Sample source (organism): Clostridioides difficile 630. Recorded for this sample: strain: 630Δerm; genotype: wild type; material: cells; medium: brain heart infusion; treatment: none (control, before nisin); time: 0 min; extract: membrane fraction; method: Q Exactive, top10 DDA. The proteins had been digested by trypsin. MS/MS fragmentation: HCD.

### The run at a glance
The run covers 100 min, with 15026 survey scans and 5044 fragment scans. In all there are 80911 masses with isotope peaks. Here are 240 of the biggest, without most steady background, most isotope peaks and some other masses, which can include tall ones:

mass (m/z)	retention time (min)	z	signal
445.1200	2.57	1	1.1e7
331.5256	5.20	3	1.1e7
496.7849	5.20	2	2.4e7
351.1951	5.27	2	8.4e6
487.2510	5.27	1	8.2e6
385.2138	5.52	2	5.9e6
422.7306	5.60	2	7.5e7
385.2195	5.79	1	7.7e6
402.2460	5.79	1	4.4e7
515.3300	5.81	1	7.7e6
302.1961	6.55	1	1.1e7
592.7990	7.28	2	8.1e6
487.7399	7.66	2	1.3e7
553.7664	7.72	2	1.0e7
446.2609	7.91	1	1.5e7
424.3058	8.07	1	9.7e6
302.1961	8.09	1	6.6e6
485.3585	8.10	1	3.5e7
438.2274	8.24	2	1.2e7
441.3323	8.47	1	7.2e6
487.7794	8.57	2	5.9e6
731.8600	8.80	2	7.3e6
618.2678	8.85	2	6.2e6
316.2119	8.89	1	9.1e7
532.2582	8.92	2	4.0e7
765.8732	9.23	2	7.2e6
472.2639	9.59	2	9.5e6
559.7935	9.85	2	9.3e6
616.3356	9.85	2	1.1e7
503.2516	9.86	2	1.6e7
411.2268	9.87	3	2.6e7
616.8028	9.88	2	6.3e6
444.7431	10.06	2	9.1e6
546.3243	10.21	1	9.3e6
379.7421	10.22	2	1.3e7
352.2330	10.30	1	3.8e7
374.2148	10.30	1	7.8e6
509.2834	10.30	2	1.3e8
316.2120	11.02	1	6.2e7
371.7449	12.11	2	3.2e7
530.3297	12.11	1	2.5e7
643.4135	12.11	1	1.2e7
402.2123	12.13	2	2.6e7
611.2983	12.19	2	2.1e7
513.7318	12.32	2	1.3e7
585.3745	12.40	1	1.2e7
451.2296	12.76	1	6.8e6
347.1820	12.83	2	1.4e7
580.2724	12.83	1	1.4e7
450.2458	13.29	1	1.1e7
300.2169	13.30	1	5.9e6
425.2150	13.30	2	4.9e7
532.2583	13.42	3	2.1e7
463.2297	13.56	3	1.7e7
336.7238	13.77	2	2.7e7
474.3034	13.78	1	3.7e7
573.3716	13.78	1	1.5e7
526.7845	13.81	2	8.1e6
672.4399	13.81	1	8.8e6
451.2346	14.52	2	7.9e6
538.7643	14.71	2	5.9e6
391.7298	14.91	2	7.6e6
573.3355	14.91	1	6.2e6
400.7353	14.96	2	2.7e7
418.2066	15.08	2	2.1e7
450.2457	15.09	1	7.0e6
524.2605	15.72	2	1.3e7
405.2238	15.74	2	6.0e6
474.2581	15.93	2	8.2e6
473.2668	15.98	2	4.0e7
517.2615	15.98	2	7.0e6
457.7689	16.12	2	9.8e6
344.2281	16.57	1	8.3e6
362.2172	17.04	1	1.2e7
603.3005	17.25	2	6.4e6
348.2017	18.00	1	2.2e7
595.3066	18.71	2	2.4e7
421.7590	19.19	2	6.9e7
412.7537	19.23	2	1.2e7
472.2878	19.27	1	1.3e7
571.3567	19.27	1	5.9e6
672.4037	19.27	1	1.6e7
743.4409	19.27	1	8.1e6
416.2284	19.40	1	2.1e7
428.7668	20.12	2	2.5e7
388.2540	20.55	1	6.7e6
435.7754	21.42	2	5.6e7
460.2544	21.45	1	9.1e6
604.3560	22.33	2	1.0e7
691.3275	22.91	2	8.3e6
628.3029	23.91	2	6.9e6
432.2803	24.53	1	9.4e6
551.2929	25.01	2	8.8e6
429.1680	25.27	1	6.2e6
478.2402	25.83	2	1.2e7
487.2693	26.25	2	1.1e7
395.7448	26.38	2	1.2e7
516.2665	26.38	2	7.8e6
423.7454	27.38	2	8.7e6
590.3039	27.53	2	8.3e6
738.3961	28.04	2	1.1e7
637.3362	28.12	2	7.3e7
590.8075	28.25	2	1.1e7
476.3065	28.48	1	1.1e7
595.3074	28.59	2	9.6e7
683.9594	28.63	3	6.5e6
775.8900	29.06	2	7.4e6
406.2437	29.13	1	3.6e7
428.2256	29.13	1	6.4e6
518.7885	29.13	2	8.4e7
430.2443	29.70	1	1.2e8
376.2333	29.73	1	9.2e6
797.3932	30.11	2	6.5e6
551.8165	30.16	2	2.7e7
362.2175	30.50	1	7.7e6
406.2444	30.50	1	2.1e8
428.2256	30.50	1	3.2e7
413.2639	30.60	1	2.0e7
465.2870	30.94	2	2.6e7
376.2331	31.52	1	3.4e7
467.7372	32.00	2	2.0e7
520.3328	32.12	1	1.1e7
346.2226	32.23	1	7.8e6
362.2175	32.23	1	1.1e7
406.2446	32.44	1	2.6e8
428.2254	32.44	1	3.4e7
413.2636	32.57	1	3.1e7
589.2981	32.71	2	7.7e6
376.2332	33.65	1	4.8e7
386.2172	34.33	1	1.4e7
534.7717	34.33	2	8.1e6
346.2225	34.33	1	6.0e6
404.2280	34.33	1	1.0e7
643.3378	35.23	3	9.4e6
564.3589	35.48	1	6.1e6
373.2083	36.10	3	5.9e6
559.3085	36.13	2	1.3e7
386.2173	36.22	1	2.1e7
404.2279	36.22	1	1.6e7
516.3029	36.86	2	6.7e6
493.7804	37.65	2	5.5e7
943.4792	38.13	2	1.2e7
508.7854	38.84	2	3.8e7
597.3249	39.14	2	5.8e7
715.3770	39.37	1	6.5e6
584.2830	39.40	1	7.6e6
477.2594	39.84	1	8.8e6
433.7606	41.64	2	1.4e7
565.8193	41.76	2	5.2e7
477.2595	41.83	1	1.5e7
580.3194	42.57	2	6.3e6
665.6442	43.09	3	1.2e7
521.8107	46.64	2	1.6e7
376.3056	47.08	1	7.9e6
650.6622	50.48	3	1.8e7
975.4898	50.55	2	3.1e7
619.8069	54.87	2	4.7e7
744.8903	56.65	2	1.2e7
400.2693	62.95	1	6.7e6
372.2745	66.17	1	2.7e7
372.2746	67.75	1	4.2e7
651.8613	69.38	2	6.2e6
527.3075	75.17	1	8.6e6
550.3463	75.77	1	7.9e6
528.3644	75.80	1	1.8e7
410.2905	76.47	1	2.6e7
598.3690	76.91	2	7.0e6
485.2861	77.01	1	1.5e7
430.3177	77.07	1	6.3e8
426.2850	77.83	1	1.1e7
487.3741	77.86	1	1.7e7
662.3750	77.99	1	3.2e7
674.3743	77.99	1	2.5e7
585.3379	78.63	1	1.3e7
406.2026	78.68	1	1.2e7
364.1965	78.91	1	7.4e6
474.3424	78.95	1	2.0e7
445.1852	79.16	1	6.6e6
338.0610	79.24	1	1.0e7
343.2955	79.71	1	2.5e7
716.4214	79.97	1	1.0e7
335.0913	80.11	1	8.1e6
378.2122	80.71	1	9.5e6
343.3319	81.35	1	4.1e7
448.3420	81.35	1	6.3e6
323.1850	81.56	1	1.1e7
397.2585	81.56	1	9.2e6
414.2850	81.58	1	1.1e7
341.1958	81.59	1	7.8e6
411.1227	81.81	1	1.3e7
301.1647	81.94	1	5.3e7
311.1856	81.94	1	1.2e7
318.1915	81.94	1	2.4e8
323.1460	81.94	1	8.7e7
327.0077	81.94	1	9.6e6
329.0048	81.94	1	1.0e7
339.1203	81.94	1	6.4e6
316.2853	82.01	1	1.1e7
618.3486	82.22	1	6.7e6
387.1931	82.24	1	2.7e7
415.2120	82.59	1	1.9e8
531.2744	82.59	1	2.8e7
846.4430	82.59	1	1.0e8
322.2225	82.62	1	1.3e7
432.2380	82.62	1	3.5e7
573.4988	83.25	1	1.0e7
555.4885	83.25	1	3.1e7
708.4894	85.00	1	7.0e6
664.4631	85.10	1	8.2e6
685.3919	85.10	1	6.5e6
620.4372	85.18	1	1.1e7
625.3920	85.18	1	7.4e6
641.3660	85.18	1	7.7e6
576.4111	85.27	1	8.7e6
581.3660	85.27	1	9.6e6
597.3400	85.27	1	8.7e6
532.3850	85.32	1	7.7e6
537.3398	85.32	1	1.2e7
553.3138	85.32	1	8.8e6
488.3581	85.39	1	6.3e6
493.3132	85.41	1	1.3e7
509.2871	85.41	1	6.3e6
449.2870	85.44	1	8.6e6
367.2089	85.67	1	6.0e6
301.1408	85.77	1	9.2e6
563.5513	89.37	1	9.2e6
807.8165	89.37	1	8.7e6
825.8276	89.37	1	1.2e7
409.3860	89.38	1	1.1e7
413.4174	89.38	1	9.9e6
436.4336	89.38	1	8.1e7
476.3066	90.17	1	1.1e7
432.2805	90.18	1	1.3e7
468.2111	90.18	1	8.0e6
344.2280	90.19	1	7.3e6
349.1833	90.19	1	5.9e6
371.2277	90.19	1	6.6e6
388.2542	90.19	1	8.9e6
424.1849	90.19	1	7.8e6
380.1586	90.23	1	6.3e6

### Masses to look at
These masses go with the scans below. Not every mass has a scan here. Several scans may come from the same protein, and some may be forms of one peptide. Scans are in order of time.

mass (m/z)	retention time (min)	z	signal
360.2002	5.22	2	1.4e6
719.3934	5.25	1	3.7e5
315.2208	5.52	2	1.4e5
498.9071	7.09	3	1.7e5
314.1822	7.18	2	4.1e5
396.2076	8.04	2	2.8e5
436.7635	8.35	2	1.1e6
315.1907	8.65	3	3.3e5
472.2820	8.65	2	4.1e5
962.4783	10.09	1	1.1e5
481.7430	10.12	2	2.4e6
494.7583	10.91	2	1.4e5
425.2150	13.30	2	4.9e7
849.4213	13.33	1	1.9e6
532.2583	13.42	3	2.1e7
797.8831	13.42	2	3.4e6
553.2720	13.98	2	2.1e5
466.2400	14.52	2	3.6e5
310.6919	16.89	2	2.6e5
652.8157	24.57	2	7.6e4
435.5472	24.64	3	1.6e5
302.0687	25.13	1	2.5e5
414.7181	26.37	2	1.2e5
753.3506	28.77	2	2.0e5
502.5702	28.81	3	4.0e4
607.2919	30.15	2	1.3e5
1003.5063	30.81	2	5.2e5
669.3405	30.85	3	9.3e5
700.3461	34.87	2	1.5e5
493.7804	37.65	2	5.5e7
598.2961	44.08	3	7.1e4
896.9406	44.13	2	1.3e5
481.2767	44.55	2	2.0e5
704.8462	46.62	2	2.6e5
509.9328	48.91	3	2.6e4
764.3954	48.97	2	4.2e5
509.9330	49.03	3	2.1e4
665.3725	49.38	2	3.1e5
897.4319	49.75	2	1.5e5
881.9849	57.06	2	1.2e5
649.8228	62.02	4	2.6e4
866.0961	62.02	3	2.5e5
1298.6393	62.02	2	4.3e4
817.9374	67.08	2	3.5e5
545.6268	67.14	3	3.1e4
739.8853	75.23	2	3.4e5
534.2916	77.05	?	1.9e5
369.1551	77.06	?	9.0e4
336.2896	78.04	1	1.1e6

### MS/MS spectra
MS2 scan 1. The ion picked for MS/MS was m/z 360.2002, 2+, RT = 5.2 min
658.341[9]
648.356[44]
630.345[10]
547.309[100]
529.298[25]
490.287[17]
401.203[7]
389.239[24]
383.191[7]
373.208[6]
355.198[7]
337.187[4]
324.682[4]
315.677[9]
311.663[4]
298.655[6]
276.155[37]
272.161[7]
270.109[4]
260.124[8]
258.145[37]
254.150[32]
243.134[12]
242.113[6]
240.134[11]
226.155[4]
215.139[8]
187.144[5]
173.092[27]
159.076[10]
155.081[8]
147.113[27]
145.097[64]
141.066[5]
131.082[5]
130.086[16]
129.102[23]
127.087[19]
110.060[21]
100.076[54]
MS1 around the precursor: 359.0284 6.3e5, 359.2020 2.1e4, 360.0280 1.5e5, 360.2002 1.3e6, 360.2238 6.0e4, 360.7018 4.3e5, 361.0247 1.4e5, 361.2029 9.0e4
Peptide candidates:
#1 ATGTLEK 0.99
Fragment annotation: 129.102 (y1-18); 130.086 (y1-17); 131.082 (int. TG-28); 141.066 (int. TG-18); 145.097 (a2); 147.113 (y1); 155.081 (b2-18); 159.076 (int. TG); 173.092 (b2); 187.144 (int. TL-28); 215.139 (int. TL); 242.113 (int. TGT-18); 243.134 (int. LE); 254.150 (int. GTL-18); 258.145 (y2-18); 260.124 (int. TGT); 272.161 (int. GTL); 276.155 (y2); 315.677 (y6-18^2); 324.682 (y6^2); 373.208 (int. TGTL); 389.239 (y3); 401.203 (int. GTLE); 490.287 (y4); 529.298 (y5-18); 547.309 (y5); 630.345 (y6-18); 648.356 (y6)

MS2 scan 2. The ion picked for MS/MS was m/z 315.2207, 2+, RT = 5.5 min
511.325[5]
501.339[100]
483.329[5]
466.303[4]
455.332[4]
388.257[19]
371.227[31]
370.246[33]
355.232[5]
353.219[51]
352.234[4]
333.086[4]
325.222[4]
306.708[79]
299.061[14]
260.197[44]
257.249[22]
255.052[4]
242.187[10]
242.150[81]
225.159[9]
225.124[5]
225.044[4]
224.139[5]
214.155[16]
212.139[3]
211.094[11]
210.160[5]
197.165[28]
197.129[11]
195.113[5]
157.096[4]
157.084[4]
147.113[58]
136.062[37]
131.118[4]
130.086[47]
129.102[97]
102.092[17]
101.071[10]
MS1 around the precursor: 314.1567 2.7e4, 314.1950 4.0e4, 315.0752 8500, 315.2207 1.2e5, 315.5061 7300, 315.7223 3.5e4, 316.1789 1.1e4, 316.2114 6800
Peptide candidates: unidentified

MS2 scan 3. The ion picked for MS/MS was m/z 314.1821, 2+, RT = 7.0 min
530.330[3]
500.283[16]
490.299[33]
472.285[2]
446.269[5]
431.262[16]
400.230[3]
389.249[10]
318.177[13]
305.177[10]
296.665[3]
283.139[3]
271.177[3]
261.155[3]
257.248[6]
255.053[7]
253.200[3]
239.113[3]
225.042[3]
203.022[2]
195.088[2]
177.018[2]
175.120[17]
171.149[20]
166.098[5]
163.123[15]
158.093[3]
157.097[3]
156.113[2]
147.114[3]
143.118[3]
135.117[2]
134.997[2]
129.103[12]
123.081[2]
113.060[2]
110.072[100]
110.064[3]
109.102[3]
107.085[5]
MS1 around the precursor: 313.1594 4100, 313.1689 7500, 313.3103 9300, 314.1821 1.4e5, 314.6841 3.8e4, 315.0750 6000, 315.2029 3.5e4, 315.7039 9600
Peptide candidates: no reliable match

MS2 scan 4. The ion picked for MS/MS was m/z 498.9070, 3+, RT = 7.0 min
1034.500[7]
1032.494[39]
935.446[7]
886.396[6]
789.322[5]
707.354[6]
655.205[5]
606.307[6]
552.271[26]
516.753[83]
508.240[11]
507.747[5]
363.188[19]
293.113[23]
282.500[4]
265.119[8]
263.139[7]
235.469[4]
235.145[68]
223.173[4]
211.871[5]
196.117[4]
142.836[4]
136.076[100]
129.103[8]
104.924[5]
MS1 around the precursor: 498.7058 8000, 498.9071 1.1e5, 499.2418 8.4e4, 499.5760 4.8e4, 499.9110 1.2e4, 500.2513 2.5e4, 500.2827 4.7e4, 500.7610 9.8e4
Peptide candidates:
#1 VYEAPNNTKDSEK 0.99
Fragment annotation: 129.103 (y1-18); 136.076 (imm Y); 235.145 (a2); 263.139 (b2); 265.119 (int. YE-28); 293.113 (int. YE); 363.188 (y3); 507.747 (y9-18^2); 508.240 (y9-17^2); 516.753 (y9^2); 552.271 (y10^2); 606.307 (y5); 707.354 (y6); 935.446 (y8); 1032.494 (y9)

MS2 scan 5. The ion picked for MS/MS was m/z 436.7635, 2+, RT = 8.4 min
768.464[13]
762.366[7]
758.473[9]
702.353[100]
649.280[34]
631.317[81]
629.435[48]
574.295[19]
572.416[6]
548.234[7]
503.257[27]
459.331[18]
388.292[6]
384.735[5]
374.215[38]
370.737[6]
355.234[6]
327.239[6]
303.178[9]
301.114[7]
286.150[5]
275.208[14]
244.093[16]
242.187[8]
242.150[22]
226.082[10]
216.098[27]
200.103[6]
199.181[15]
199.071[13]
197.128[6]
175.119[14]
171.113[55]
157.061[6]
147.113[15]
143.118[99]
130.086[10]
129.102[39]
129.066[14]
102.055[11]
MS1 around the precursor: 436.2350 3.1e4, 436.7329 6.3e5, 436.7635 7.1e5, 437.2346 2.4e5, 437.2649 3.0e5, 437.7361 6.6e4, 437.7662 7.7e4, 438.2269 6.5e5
Peptide candidates:
#1 NEGLALKK 0.99
Fragment annotation: 102.055 (imm E); 129.102 (y1-18); 130.086 (y1-17); 147.113 (y1); 216.098 (a2); 226.082 (b2-18); 242.150 (int. GLA); 244.093 (b2); 275.208 (y2); 301.114 (b3); 355.234 (int. GLAL); 370.737 (y7-18^2); 388.292 (y3); 459.331 (y4); 572.416 (y5); 629.435 (y6); 758.473 (y7)

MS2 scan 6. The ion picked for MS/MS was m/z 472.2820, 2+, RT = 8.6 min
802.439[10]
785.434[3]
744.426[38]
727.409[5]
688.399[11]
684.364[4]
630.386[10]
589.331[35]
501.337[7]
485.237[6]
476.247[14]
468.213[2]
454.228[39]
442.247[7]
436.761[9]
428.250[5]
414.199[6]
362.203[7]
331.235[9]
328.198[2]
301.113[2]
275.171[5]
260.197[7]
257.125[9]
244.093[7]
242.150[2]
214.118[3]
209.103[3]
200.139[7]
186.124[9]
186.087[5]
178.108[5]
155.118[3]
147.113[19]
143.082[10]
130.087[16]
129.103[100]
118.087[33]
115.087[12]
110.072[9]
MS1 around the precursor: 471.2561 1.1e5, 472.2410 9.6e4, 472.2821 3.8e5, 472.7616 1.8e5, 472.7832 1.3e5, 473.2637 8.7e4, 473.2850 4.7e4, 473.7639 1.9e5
Peptide candidates:
#1 AKNEGLALK 0.99
Fragment annotation: 129.103 (y1-18); 130.087 (y1-17); 147.113 (y1); 200.139 (b2); 242.150 (int. GLA); 260.197 (y2); 301.113 (int. NEG); 331.235 (y3); 414.199 (int. NEGL); 428.250 (y8-17^2); 436.761 (y8^2); 501.337 (y5); 630.386 (y6); 684.364 (b7); 727.409 (y7-17); 744.426 (y7)
Probably mixed in: AANVLNSGAK [z=2] - 143.082 (b2); 257.125 (b3); 275.171 (y3); 362.203 (y4); 476.247 (y5); 589.331 (y6); 688.399 (y7); 802.439 (y8)

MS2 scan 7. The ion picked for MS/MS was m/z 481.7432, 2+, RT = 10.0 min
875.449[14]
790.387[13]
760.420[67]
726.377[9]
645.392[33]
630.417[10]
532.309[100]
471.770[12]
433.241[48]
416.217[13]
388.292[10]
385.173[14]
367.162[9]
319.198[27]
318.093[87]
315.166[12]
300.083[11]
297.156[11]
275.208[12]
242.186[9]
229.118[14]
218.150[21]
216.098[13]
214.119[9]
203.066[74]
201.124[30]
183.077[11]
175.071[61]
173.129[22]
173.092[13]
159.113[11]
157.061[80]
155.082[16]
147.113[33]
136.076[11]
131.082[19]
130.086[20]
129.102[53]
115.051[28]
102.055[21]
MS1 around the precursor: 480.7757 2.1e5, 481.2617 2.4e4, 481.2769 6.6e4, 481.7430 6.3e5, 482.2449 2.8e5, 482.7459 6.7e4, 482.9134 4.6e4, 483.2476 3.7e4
Peptide candidates:
#1 SDDIVNTAK 0.99
Fragment annotation: 129.102 (y1-18); 130.086 (y1-17); 147.113 (y1); 155.082 (int. TA-18); 173.092 (int. TA); 175.071 (a2); 201.124 (y2-17); 203.066 (b2); 214.119 (int. VN); 216.098 (int. NT); 218.150 (y2); 229.118 (int. DI); 297.156 (int. VNT-18); 300.083 (b3-18); 315.166 (int. VNT); 318.093 (b3); 319.198 (y3); 416.217 (y4-17); 433.241 (y4); 532.309 (y5); 645.392 (y6); 760.420 (y7); 875.449 (y8)

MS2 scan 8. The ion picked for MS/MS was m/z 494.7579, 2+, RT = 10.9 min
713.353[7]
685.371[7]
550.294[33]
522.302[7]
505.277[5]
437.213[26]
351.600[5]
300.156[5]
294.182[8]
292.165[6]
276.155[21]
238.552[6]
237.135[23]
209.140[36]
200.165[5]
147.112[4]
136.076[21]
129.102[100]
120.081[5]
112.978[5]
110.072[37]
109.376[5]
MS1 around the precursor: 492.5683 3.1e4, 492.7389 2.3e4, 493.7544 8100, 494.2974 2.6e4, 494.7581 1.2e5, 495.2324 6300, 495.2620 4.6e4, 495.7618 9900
Peptide candidates:
#1 HVEALYKE 0.65
Fragment annotation: 110.072 (imm H); 136.076 (imm Y); 209.140 (a2); 237.135 (b2); 276.155 (y2); 292.165 (int. YK); 300.156 (int. VEA); 437.213 (b4); 522.302 (a5); 550.294 (b5); 713.353 (b6)

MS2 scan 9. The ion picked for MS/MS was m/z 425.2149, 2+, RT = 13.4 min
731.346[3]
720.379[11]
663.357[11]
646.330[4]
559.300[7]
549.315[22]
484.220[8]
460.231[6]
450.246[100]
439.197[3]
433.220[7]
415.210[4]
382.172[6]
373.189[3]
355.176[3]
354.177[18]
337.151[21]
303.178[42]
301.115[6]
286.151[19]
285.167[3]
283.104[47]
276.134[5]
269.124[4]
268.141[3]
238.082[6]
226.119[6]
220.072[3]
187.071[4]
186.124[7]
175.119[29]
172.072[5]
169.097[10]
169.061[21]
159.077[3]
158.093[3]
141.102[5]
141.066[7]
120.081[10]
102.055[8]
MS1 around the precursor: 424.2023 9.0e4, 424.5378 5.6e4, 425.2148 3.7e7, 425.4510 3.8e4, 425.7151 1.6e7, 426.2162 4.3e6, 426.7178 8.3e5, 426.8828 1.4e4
Peptide candidates:
#1 EGNVFQR 0.99
Fragment annotation: 102.055 (a1); 120.081 (imm F); 158.093 (y1-17); 159.077 (a2); 169.061 (b2-18); 172.072 (int. GN); 175.119 (y1); 187.071 (b2); 276.134 (int. FQ); 283.104 (b3-18); 285.167 (y2-18); 286.151 (y2-17); 301.115 (b3); 303.178 (y2); 382.172 (b4-18); 433.220 (y3-17); 450.246 (y3); 549.315 (y4); 646.330 (y5-17); 663.357 (y5); 720.379 (y6)

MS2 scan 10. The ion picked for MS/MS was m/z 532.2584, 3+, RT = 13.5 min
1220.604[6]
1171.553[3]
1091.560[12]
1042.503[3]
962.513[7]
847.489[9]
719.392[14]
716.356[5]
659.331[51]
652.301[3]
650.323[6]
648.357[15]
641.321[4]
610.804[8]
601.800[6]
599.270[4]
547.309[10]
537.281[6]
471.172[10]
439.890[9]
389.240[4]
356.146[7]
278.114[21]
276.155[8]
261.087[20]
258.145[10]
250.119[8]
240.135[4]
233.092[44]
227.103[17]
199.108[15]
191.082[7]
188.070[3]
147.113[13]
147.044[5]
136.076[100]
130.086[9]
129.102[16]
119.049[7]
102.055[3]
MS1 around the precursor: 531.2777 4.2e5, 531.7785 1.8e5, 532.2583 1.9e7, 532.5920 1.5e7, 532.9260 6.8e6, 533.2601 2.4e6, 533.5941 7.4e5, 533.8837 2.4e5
Against scan 1, the neutral mass is about 875.37 Da heavier. The peaks in common include that scan's y1, y2, y3, y5 and y6.
Peptide candidates:
#1 YNPEEDKATGTLEK 0.99
Fragment annotation: 102.055 (imm E); 129.102 (y1-18); 130.086 (y1-17); 136.076 (imm Y); 147.113 (y1); 199.108 (int. PE-28); 227.103 (int. PE); 250.119 (a2); 258.145 (y2-18); 261.087 (b2-17); 276.155 (y2); 278.114 (b2); 356.146 (int. PEE); 389.240 (y3); 439.890 (y12^3); 471.172 (int. PEED); 537.281 (y10-18^2); 547.309 (y5); 599.270 (int. PEEDK); 601.800 (y11-18^2); 610.804 (y11^2); 648.357 (y6); 650.323 (y12-18^2); 659.331 (y12^2); 716.356 (y13^2); 719.392 (y7); 847.489 (y8); 962.513 (y9); 1091.560 (y10); 1220.604 (y11)

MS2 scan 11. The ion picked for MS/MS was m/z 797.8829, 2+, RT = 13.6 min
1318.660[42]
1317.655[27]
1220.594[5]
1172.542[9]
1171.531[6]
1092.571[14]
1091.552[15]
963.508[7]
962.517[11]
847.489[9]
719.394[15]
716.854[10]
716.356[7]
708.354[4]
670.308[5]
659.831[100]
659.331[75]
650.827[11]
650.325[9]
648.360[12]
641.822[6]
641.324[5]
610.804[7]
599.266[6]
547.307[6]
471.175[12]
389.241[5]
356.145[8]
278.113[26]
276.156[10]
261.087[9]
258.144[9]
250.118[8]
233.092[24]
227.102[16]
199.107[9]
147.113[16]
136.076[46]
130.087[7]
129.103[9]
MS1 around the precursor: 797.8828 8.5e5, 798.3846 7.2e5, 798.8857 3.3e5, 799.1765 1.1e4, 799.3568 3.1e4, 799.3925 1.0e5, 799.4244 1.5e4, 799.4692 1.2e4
The same neutral mass as scan 10, in a different charge state and at about the same time. Recurring here: that scan's y7, y8, y9, y10, y11, y11^2, y12^2 and y13^2.
Peptide candidates:
#1 YNPEEDKATGTLEK 0.99
Fragment annotation: 129.103 (y1-18); 130.087 (y1-17); 136.076 (imm Y); 147.113 (y1); 199.107 (int. PE-28); 227.102 (int. PE); 250.118 (a2); 258.144 (y2-18); 261.087 (b2-17); 276.156 (y2); 278.113 (b2); 356.145 (int. PEE); 389.241 (y3); 471.175 (int. PEED); 547.307 (y5); 599.266 (int. PEEDK); 610.804 (y11^2); 648.360 (y6); 650.325 (y12-18^2); 650.827 (y12-18^2 13C); 659.331 (y12^2); 659.831 (y12^2 13C); 670.308 (int. PEEDKA); 716.356 (y13^2); 716.854 (y13^2 13C); 719.394 (y7); 847.489 (y8); 962.517 (y9); 1091.552 (y10); 1220.594 (y11); 1317.655 (y12); 1318.660 (y12 13C)

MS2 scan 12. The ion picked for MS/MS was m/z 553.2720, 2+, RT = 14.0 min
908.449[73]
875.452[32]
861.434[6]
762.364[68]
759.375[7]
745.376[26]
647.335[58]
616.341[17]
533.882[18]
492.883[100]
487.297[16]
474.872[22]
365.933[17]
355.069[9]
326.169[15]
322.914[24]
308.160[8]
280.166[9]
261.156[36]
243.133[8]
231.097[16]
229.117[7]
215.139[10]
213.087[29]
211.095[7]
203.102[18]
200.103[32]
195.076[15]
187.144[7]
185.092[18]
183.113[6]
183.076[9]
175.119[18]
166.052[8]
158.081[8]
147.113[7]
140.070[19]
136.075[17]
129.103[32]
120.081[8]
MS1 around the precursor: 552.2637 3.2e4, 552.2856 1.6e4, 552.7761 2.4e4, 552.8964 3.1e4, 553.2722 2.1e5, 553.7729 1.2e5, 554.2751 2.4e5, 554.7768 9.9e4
Peptide candidates:
#1 ETLDGSEINK 0.99
Fragment annotation: 129.103 (y1-18); 147.113 (y1); 203.102 (a2); 213.087 (b2-18); 231.097 (b2); 261.156 (y2); 326.169 (b3-18); 647.335 (y6); 762.364 (y7); 875.452 (y8)

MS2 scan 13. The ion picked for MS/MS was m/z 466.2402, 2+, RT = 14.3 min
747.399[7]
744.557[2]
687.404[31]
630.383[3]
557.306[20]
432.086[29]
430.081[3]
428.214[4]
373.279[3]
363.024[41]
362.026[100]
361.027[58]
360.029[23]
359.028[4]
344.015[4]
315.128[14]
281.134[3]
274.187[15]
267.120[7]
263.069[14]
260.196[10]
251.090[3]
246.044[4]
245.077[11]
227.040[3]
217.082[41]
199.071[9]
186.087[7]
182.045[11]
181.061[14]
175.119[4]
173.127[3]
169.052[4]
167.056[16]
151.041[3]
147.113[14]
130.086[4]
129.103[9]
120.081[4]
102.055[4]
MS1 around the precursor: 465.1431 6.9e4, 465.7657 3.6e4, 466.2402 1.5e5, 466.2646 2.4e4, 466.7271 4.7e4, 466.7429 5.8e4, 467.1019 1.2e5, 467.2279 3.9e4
Peptide candidates:
#1 DEGQEIIK 0.98
Fragment annotation: 102.055 (imm E); 129.103 (y1-18); 130.086 (y1-17); 147.113 (y1); 217.082 (a2); 245.077 (b2); 260.196 (y2); 315.128 (int. EGQ); 373.279 (y3); 428.214 (int. GQEI); 630.383 (y5); 687.404 (y6)

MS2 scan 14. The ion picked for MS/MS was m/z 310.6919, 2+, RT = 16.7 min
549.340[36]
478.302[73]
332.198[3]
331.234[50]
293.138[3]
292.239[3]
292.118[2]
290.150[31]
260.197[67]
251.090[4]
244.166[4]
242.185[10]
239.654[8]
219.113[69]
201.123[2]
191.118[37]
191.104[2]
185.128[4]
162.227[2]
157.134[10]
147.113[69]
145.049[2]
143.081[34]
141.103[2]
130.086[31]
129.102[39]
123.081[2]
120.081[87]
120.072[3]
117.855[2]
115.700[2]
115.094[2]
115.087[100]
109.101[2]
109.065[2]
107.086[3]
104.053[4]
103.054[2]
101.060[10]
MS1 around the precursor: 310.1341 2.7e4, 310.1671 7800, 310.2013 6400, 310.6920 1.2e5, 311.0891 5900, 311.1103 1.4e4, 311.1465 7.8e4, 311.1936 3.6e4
Peptide candidates: no reliable match

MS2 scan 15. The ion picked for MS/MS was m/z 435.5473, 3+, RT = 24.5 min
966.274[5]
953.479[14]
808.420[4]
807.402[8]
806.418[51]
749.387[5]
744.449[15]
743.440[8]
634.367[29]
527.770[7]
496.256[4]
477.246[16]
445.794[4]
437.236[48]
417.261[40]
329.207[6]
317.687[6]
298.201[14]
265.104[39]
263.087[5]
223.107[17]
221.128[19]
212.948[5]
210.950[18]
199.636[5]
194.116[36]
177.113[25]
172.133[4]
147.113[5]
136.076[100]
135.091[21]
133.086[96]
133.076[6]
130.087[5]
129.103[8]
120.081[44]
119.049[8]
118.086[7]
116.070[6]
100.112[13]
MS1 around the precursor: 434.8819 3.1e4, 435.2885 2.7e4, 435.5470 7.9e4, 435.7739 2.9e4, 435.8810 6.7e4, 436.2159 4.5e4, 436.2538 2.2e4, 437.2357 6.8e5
Peptide candidates:
#1 YSTFGDSRPFK 0.99
Fragment annotation: 120.081 (imm F); 129.103 (y1-18); 130.087 (y1-17); 136.076 (imm Y); 147.113 (y1); 223.107 (a2); 317.687 (y5^2); 477.246 (y8^2); 527.770 (y9^2); 634.367 (y5); 749.387 (y6); 806.418 (y7); 953.479 (y8)

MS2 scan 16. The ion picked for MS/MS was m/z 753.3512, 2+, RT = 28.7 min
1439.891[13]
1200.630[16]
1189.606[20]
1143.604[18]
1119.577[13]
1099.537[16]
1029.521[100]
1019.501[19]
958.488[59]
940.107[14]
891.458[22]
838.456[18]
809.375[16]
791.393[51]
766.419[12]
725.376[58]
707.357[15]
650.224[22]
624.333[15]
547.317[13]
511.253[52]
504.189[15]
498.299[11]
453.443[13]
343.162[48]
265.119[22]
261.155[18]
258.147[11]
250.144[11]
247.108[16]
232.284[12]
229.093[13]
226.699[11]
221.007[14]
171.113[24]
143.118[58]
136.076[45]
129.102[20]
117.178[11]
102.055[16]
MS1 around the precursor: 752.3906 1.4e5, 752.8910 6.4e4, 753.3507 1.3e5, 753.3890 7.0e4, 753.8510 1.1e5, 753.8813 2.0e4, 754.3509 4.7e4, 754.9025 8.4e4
Peptide candidates:
#1 EYNNM(+15.99)ITLSYNK 0.99
Fragment annotation: 102.055 (a1); 129.102 (y1-18); 136.076 (imm Y); 261.155 (y2); 265.119 (a2); 511.253 (y4); 624.333 (y5); 650.224 (b5-18); 707.357 (y6-18); 725.376 (y6); 838.456 (y7); 1099.537 (y9)

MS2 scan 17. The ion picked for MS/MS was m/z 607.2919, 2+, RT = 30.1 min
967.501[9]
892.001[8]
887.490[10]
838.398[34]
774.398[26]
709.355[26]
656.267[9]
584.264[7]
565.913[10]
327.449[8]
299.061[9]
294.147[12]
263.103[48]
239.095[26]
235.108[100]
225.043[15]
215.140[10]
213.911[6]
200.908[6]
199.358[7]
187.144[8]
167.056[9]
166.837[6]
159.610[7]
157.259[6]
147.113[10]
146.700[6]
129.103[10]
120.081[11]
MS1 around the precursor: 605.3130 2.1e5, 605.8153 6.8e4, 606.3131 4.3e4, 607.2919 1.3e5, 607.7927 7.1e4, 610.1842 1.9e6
Peptide candidates:
#1 DFIESTNIM(+15.99)K 0.90
Fragment annotation: 120.081 (imm F); 129.103 (y1-18); 147.113 (y1); 235.108 (a2); 263.103 (b2); 294.147 (y2); 709.355 (y6); 774.398 (y7-64); 838.398 (y7)

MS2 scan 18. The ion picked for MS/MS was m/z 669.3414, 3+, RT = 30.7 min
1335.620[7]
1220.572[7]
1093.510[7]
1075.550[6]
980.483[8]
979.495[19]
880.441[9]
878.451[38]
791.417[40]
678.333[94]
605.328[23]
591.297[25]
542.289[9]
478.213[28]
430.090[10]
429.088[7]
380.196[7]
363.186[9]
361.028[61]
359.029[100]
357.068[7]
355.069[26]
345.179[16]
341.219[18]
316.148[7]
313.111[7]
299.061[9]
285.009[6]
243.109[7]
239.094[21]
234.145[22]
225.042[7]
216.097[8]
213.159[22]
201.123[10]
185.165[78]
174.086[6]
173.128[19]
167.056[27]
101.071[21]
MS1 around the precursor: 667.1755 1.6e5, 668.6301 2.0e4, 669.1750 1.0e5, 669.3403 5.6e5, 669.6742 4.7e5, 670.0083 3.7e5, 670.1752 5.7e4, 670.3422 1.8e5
Peptide candidates:
#1 LVQNSINSGNTSISLDESK 0.99
Fragment annotation: 101.071 (imm Q); 173.128 (int. SI-28); 185.165 (a2); 201.123 (int. SI); 213.159 (b2); 216.097 (int. NT); 234.145 (y2); 243.109 (int. QN); 316.148 (int. SLD); 341.219 (b3); 345.179 (y3-18); 363.186 (y3); 478.213 (y4); 542.289 (b5); 591.297 (y5); 678.333 (y6); 791.417 (y7); 878.451 (y8); 979.495 (y9); 1220.572 (y12-17)

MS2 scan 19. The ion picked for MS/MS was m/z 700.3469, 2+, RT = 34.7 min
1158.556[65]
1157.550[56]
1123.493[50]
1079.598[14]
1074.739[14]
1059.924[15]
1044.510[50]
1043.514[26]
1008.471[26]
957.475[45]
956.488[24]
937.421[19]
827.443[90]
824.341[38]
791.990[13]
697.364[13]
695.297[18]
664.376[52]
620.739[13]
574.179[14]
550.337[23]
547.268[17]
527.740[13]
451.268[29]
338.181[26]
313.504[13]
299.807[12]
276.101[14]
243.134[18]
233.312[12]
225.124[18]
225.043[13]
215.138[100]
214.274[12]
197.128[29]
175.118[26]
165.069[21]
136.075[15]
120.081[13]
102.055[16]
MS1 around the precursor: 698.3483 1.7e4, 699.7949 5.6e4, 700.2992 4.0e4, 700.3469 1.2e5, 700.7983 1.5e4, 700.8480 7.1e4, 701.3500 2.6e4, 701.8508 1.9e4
Peptide candidates:
#1 ELNSEYNVIYR 0.99
Fragment annotation: 102.055 (a1); 136.075 (imm Y); 175.118 (y1); 215.138 (a2); 225.124 (b2-18); 243.134 (b2); 338.181 (y2); 451.268 (y3); 550.337 (y4); 664.376 (y5); 827.443 (y6); 956.488 (y7); 1043.514 (y8); 1044.510 (b9-18); 1157.550 (y9); 1158.556 (y9 13C)
Probably mixed in: M(+15.99)QDALEEEFDR [z=2] - 276.101 (b2); 695.297 (y5); 824.341 (y6); 937.421 (y7); 1123.493 (y9)

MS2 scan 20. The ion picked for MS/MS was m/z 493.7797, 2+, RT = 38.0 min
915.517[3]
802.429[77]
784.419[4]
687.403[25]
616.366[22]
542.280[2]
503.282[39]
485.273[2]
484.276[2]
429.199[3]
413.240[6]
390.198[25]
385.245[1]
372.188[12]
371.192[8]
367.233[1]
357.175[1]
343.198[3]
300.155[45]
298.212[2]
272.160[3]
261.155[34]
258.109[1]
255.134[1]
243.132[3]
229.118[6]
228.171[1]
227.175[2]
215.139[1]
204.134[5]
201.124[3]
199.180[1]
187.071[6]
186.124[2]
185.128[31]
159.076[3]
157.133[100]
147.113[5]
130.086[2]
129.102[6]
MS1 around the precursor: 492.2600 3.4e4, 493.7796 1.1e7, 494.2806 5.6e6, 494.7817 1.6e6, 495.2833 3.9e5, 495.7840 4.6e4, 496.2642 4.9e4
Peptide candidates:
#1 ALDAILEGGK 0.99
Fragment annotation: 129.102 (y1-18); 130.086 (y1-17); 147.113 (y1); 157.133 (a2); 159.076 (int. DA-28); 185.128 (b2); 186.124 (y2-18); 187.071 (int. DA); 199.180 (int. IL-28); 201.124 (int. LD-28); 204.134 (y2); 215.139 (int. LE-28); 227.175 (int. IL); 229.118 (int. LD); 243.132 (int. LE); 261.155 (y3); 272.160 (a3); 298.212 (int. AIL); 300.155 (b3); 343.198 (a4); 357.175 (int. LEGG); 371.192 (b4); 372.188 (y4-18); 390.198 (y4); 413.240 (int. LDAI); 484.276 (b5); 503.282 (y5); 616.366 (y6); 687.403 (y7); 784.419 (y8-18); 802.429 (y8); 915.517 (y9)

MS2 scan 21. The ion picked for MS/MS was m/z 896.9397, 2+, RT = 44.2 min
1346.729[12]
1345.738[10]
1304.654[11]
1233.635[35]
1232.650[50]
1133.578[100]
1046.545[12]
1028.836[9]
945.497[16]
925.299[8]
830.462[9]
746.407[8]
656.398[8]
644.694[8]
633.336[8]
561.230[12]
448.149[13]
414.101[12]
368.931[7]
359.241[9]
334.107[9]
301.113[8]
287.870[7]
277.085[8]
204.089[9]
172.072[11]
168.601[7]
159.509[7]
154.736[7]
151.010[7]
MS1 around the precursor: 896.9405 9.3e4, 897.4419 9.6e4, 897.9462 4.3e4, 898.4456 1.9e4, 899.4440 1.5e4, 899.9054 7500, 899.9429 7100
Peptide candidates:
#1 NGEM(+15.99)LVSTDVVTGDLAR 0.99
Fragment annotation: 172.072 (b2); 277.085 (int. EM(+15.99)); 301.113 (b3); 334.107 (int. GEM(+15.99)); 359.241 (y3); 448.149 (b4); 561.230 (b5); 830.462 (y8); 945.497 (y9); 1046.545 (y10); 1133.578 (y11); 1232.650 (y12); 1345.738 (y13); 1346.729 (y13 13C)

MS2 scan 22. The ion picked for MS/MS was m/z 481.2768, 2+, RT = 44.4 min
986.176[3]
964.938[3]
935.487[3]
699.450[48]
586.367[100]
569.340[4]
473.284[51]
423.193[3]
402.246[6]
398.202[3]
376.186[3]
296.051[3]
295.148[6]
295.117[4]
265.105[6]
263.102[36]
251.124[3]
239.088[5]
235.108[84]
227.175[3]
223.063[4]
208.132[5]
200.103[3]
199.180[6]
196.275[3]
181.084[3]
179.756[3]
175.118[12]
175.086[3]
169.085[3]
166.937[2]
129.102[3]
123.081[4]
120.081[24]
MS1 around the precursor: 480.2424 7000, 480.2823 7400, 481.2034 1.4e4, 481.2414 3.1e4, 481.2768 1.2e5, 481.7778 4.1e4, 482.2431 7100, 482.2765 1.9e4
Peptide candidates:
#1 DFILAQVR 0.99
Fragment annotation: 120.081 (imm F); 175.118 (y1); 199.180 (int. IL-28); 200.103 (int. AQ); 227.175 (int. IL); 235.108 (a2); 263.102 (b2); 376.186 (b3); 402.246 (y3); 473.284 (y4); 569.340 (y5-17); 586.367 (y5); 699.450 (y6)

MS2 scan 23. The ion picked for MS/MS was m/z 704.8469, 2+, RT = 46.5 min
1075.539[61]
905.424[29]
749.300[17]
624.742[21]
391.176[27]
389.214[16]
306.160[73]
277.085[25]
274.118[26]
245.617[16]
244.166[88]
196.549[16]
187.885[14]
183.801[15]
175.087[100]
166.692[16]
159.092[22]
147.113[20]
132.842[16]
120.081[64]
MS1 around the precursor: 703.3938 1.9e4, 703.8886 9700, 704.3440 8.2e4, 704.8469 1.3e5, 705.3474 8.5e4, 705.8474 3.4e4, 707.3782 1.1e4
Peptide candidates:
#1 FWGLGSDGTVGANK 0.90
Fragment annotation: 120.081 (imm F); 147.113 (y1); 159.092 (imm W); 306.160 (a2); 389.214 (y4); 391.176 (b3); 905.424 (y10); 1075.539 (y12)

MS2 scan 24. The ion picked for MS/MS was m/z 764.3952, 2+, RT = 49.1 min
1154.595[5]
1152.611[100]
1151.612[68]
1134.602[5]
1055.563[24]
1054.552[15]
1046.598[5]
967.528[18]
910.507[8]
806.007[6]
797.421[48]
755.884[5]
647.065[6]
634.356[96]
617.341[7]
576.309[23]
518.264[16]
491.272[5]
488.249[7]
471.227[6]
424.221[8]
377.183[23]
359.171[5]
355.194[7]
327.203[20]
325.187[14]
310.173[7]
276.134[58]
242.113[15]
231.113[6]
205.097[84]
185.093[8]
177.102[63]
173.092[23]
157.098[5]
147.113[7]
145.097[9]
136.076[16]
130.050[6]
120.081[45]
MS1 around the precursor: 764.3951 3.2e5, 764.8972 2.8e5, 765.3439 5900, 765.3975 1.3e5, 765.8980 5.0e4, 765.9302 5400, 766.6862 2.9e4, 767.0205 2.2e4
Peptide candidates:
#1 GFATPSGIYPLNYK 0.99
Fragment annotation: 120.081 (imm F); 136.076 (imm Y); 145.097 (int. AT-28); 147.113 (y1); 157.098 (int. PS-28); 173.092 (int. AT); 177.102 (a2); 185.093 (int. PS); 205.097 (b2); 242.113 (int. PSG); 276.134 (b3); 310.173 (y2); 325.187 (int. PLN); 359.171 (b4-18); 377.183 (b4); 424.221 (y3); 488.249 (int. YPLN); 518.264 (int. PSGIY); 576.309 (y10^2); 634.356 (y5); 755.884 (precursor-17^2); 797.421 (y6); 910.507 (y7); 967.528 (y8); 1054.552 (y9); 1151.612 (y10)

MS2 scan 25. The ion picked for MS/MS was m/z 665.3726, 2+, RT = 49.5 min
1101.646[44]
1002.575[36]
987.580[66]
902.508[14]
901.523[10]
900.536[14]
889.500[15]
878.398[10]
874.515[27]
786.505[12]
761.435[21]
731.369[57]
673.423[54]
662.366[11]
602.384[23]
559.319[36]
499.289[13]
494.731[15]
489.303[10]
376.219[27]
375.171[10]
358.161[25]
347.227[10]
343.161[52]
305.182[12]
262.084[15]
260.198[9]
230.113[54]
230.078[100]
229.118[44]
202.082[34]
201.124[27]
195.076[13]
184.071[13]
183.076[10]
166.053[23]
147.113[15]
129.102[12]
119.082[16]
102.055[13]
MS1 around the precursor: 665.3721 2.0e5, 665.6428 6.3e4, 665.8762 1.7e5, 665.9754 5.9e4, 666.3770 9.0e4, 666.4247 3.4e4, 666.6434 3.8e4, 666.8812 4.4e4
Peptide candidates:
#1 NDISNIALLAASK 0.99
Fragment annotation: 129.102 (y1-18); 147.113 (y1); 201.124 (int. IS); 202.082 (a2); 229.118 (int. DI); 230.078 (b2); 305.182 (y3); 343.161 (b3); 376.219 (y4); 489.303 (y5); 602.384 (y6); 673.423 (y7); 786.505 (y8); 987.580 (y10)
Probably mixed in: TQVLDNLSLSIK [z=2] - 230.113 (b2); 260.198 (y2); 347.227 (y3); 889.500 (y8); 1002.575 (y9); 1101.646 (y10)

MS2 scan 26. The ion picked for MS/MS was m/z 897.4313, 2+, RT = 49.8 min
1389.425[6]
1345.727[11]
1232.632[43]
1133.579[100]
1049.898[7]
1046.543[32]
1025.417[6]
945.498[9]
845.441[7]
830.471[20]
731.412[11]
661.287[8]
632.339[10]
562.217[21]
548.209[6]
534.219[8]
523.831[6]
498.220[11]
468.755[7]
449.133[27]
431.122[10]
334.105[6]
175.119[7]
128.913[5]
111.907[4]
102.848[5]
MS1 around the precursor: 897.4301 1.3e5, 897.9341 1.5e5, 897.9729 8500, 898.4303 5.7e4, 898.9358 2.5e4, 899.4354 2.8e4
Relative to scan 21, this peptide measures about 0.98 Da heavier. Shared peaks include that scan's y8, y9, y10, y11, y12 and y13. Shifted by that mass: scan 21's b4 to 449.133, b5 to 562.217.
Peptide candidates:
#1 N(+0.98)GEM(+15.99)LVSTDVVTGDLAR 0.95
Fragment annotation: 175.119 (y1); 334.105 (int. GEM(+15.99)); 431.122 (b4-18); 449.133 (b4); 498.220 (b5-64); 534.219 (a5); 562.217 (b5); 632.339 (y6); 661.287 (b6); 731.412 (y7); 830.471 (y8); 945.498 (y9); 1046.543 (y10); 1133.579 (y11); 1232.632 (y12); 1345.727 (y13)

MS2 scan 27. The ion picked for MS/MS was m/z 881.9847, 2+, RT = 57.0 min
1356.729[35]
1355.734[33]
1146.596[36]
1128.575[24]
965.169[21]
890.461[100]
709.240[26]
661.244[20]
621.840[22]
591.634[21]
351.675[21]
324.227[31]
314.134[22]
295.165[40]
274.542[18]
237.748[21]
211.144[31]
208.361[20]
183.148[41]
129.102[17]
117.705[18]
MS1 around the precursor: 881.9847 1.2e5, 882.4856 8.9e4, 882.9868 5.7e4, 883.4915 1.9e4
Peptide candidates:
#1 KIYENIEPGTPIILY 0.60
Fragment annotation: 295.165 (y2); 324.227 (int. PII); 890.461 (b7); 1128.575 (b10-17); 1355.734 (b12); 1356.729 (b12 13C)

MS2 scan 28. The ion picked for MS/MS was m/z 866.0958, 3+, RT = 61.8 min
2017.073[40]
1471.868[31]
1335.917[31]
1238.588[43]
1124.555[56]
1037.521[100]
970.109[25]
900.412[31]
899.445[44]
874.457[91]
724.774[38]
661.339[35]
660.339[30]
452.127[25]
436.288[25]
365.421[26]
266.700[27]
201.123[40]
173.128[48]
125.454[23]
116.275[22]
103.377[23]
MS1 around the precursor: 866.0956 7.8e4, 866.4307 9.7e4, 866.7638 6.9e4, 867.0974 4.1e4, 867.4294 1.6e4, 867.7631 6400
Peptide candidates:
#1 TVEQVNDLLASSTNSYTLNLEER 0.90
Fragment annotation: 173.128 (a2); 201.123 (b2); 660.339 (y5); 874.457 (y7); 899.445 (b8); 1037.521 (y8); 1124.555 (y9); 1238.588 (y10)

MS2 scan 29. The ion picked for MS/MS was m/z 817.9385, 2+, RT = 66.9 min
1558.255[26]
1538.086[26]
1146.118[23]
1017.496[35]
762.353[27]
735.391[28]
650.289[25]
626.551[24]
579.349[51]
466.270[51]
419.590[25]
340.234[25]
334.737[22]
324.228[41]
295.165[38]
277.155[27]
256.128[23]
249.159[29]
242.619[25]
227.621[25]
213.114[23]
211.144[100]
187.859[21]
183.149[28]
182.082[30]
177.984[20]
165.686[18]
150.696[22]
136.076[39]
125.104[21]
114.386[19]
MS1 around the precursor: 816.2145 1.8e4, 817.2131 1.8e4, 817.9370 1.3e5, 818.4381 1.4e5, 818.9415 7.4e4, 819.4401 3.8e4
Peptide candidates:
#1 IYENIEPGTPIILY 0.90
Fragment annotation: 136.076 (imm Y); 182.082 (y1); 249.159 (a2); 256.128 (int. PGT); 277.155 (b2); 295.165 (y2); 324.228 (int. PII); 466.270 (int. PGTPI); 579.349 (int. PGTPII); 762.353 (b6); 1017.496 (b9)

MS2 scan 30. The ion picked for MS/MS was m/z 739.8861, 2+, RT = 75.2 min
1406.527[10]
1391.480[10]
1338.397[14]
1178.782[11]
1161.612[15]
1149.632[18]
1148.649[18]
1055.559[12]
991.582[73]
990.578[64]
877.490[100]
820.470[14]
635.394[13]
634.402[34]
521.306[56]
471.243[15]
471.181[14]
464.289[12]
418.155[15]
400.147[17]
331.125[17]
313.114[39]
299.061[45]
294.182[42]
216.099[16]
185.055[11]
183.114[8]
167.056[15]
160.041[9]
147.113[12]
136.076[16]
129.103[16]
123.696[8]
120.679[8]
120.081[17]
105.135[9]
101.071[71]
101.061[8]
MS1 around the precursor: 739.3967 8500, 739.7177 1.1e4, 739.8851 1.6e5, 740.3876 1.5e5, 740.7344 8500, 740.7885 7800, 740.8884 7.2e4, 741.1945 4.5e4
Peptide candidates:
#1 DSQSAIGWIGGIFK 0.99
Fragment annotation: 101.071 (imm Q); 120.081 (imm F); 129.103 (y1-18); 147.113 (y1); 185.055 (b2-18); 216.099 (int. SQ); 294.182 (y2); 313.114 (b3-18); 331.125 (b3); 400.147 (b4-18); 418.155 (b4); 464.289 (y4); 471.181 (b5-18); 521.306 (y5); 634.402 (y6); 820.470 (y7); 877.490 (y8); 990.578 (y9); 991.582 (y9 13C); 1148.649 (y11)

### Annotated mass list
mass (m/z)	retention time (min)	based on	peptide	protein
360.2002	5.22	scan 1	ATGTLEK	Membrane protein (Q186X8)
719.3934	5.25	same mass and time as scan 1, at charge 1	ATGTLEK	Membrane protein (Q186X8)
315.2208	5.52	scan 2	not assigned	-
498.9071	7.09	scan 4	VYEAPNNTKDSEK	L,D-TPase catalytic domain-containing protein (Q184F4)
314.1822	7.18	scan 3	not assigned	-
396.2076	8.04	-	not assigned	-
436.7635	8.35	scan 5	NEGLALKK	atpF
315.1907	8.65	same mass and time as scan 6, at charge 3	AKNEGLALK	atpF
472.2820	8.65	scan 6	AKNEGLALK	atpF
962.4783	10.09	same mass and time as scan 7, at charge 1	SDDIVNTAK	atpF
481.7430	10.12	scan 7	SDDIVNTAK	atpF
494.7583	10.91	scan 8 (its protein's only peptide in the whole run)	HVEALYKE (uncertain)	Membrane protein (Q183R3), if the peptide is right (rests on one peptide)
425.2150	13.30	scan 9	EGNVFQR	Membrane protein (Q186X8)
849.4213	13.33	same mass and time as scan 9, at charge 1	EGNVFQR	Membrane protein (Q186X8)
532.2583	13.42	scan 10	YNPEEDKATGTLEK	Membrane protein (Q186X8)
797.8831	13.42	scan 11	YNPEEDKATGTLEK	Membrane protein (Q186X8)
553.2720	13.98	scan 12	ETLDGSEINK	L,D-TPase catalytic domain-containing protein (Q184F4)
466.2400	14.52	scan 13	DEGQEIIK	atpF
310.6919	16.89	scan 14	not assigned	-
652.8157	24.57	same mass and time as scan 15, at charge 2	YSTFGDSRPFK	L,D-TPase catalytic domain-containing protein (Q184F4)
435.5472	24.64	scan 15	YSTFGDSRPFK	L,D-TPase catalytic domain-containing protein (Q184F4)
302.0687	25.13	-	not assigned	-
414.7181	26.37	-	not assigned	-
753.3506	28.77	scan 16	EYNNM(+15.99)ITLSYNK	L,D-TPase catalytic domain-containing protein (Q184F4)
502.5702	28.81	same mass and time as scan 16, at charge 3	EYNNM(+15.99)ITLSYNK	L,D-TPase catalytic domain-containing protein (Q184F4)
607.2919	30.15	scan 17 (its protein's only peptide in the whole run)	DFIESTNIM(+15.99)K	Polysaccharide deacetylase (Q183F9) (rests on one peptide)
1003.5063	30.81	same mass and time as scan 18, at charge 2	LVQNSINSGNTSISLDESK	L,D-TPase catalytic domain-containing protein (Q184F4)
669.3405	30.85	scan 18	LVQNSINSGNTSISLDESK	L,D-TPase catalytic domain-containing protein (Q184F4)
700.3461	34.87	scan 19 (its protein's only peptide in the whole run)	ELNSEYNVIYR	Flagella glycosylation methyltransferase domain protein (Q18CY1) (rests on one peptide)
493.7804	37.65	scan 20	ALDAILEGGK	Membrane protein (Q186X8)
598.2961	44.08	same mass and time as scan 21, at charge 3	NGEM(+15.99)LVSTDVVTGDLAR	L,D-TPase catalytic domain-containing protein (Q184F4)
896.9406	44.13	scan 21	NGEM(+15.99)LVSTDVVTGDLAR	L,D-TPase catalytic domain-containing protein (Q184F4)
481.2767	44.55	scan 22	DFILAQVR	pfo
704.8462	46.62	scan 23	FWGLGSDGTVGANK	pfo
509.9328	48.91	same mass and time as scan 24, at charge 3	GFATPSGIYPLNYK	L,D-TPase catalytic domain-containing protein (Q184F4)
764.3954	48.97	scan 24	GFATPSGIYPLNYK	L,D-TPase catalytic domain-containing protein (Q184F4)
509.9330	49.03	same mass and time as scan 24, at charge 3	GFATPSGIYPLNYK	L,D-TPase catalytic domain-containing protein (Q184F4)
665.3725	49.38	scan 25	NDISNIALLAASK	atpF
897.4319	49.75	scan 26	N(+0.98)GEM(+15.99)LVSTDVVTGDLAR	L,D-TPase catalytic domain-containing protein (Q184F4)
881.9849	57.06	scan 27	KIYENIEPGTPIILY (uncertain)	L,D-TPase catalytic domain-containing protein (Q184F4), if the peptide is right
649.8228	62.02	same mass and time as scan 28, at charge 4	TVEQVNDLLASSTNSYTLNLEER	L,D-TPase catalytic domain-containing protein (Q184F4)
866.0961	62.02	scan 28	TVEQVNDLLASSTNSYTLNLEER	L,D-TPase catalytic domain-containing protein (Q184F4)
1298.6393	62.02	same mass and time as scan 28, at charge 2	TVEQVNDLLASSTNSYTLNLEER	L,D-TPase catalytic domain-containing protein (Q184F4)
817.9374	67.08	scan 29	IYENIEPGTPIILY	L,D-TPase catalytic domain-containing protein (Q184F4)
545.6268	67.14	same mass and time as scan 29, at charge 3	IYENIEPGTPIILY	L,D-TPase catalytic domain-containing protein (Q184F4)
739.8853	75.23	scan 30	DSQSAIGWIGGIFK	L,D-TPase catalytic domain-containing protein (Q184F4)
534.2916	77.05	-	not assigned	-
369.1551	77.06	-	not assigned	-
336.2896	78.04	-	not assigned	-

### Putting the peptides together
- Scans 1, 9, 10, 11 and 20: 4 peptides of Membrane protein (CD630_17680, Q186X8). These scans cover residues 178-191 and 200-216 of its 375 residues.
- Scans 4, 12, 15, 16, 18, 21, 24, 26, 28, 29 and 30: 10 peptides of L,D-TPase catalytic domain-containing protein (CD630_29630, Q184F4). These scans cover residues 57-79, 106-119, 122-133, 187-218, 243-252, 282-292, 366-396 and 456-469 of its 469 residues. Scan 27 may belong here too.
- Scans 5, 6, 7, 13 and 25: 5 peptides of ATP synthase subunit b (atpF, Q180X1). These scans cover residues 55-64, 75-82, 92-100 and 127-139 of its 165 residues.
- Scans 22 and 23: 2 peptides of Pyruvate:ferredoxin oxidoreductase (pfo, Q183B6). These scans cover residues 421-434 and 1137-1144 of its 1179 residues.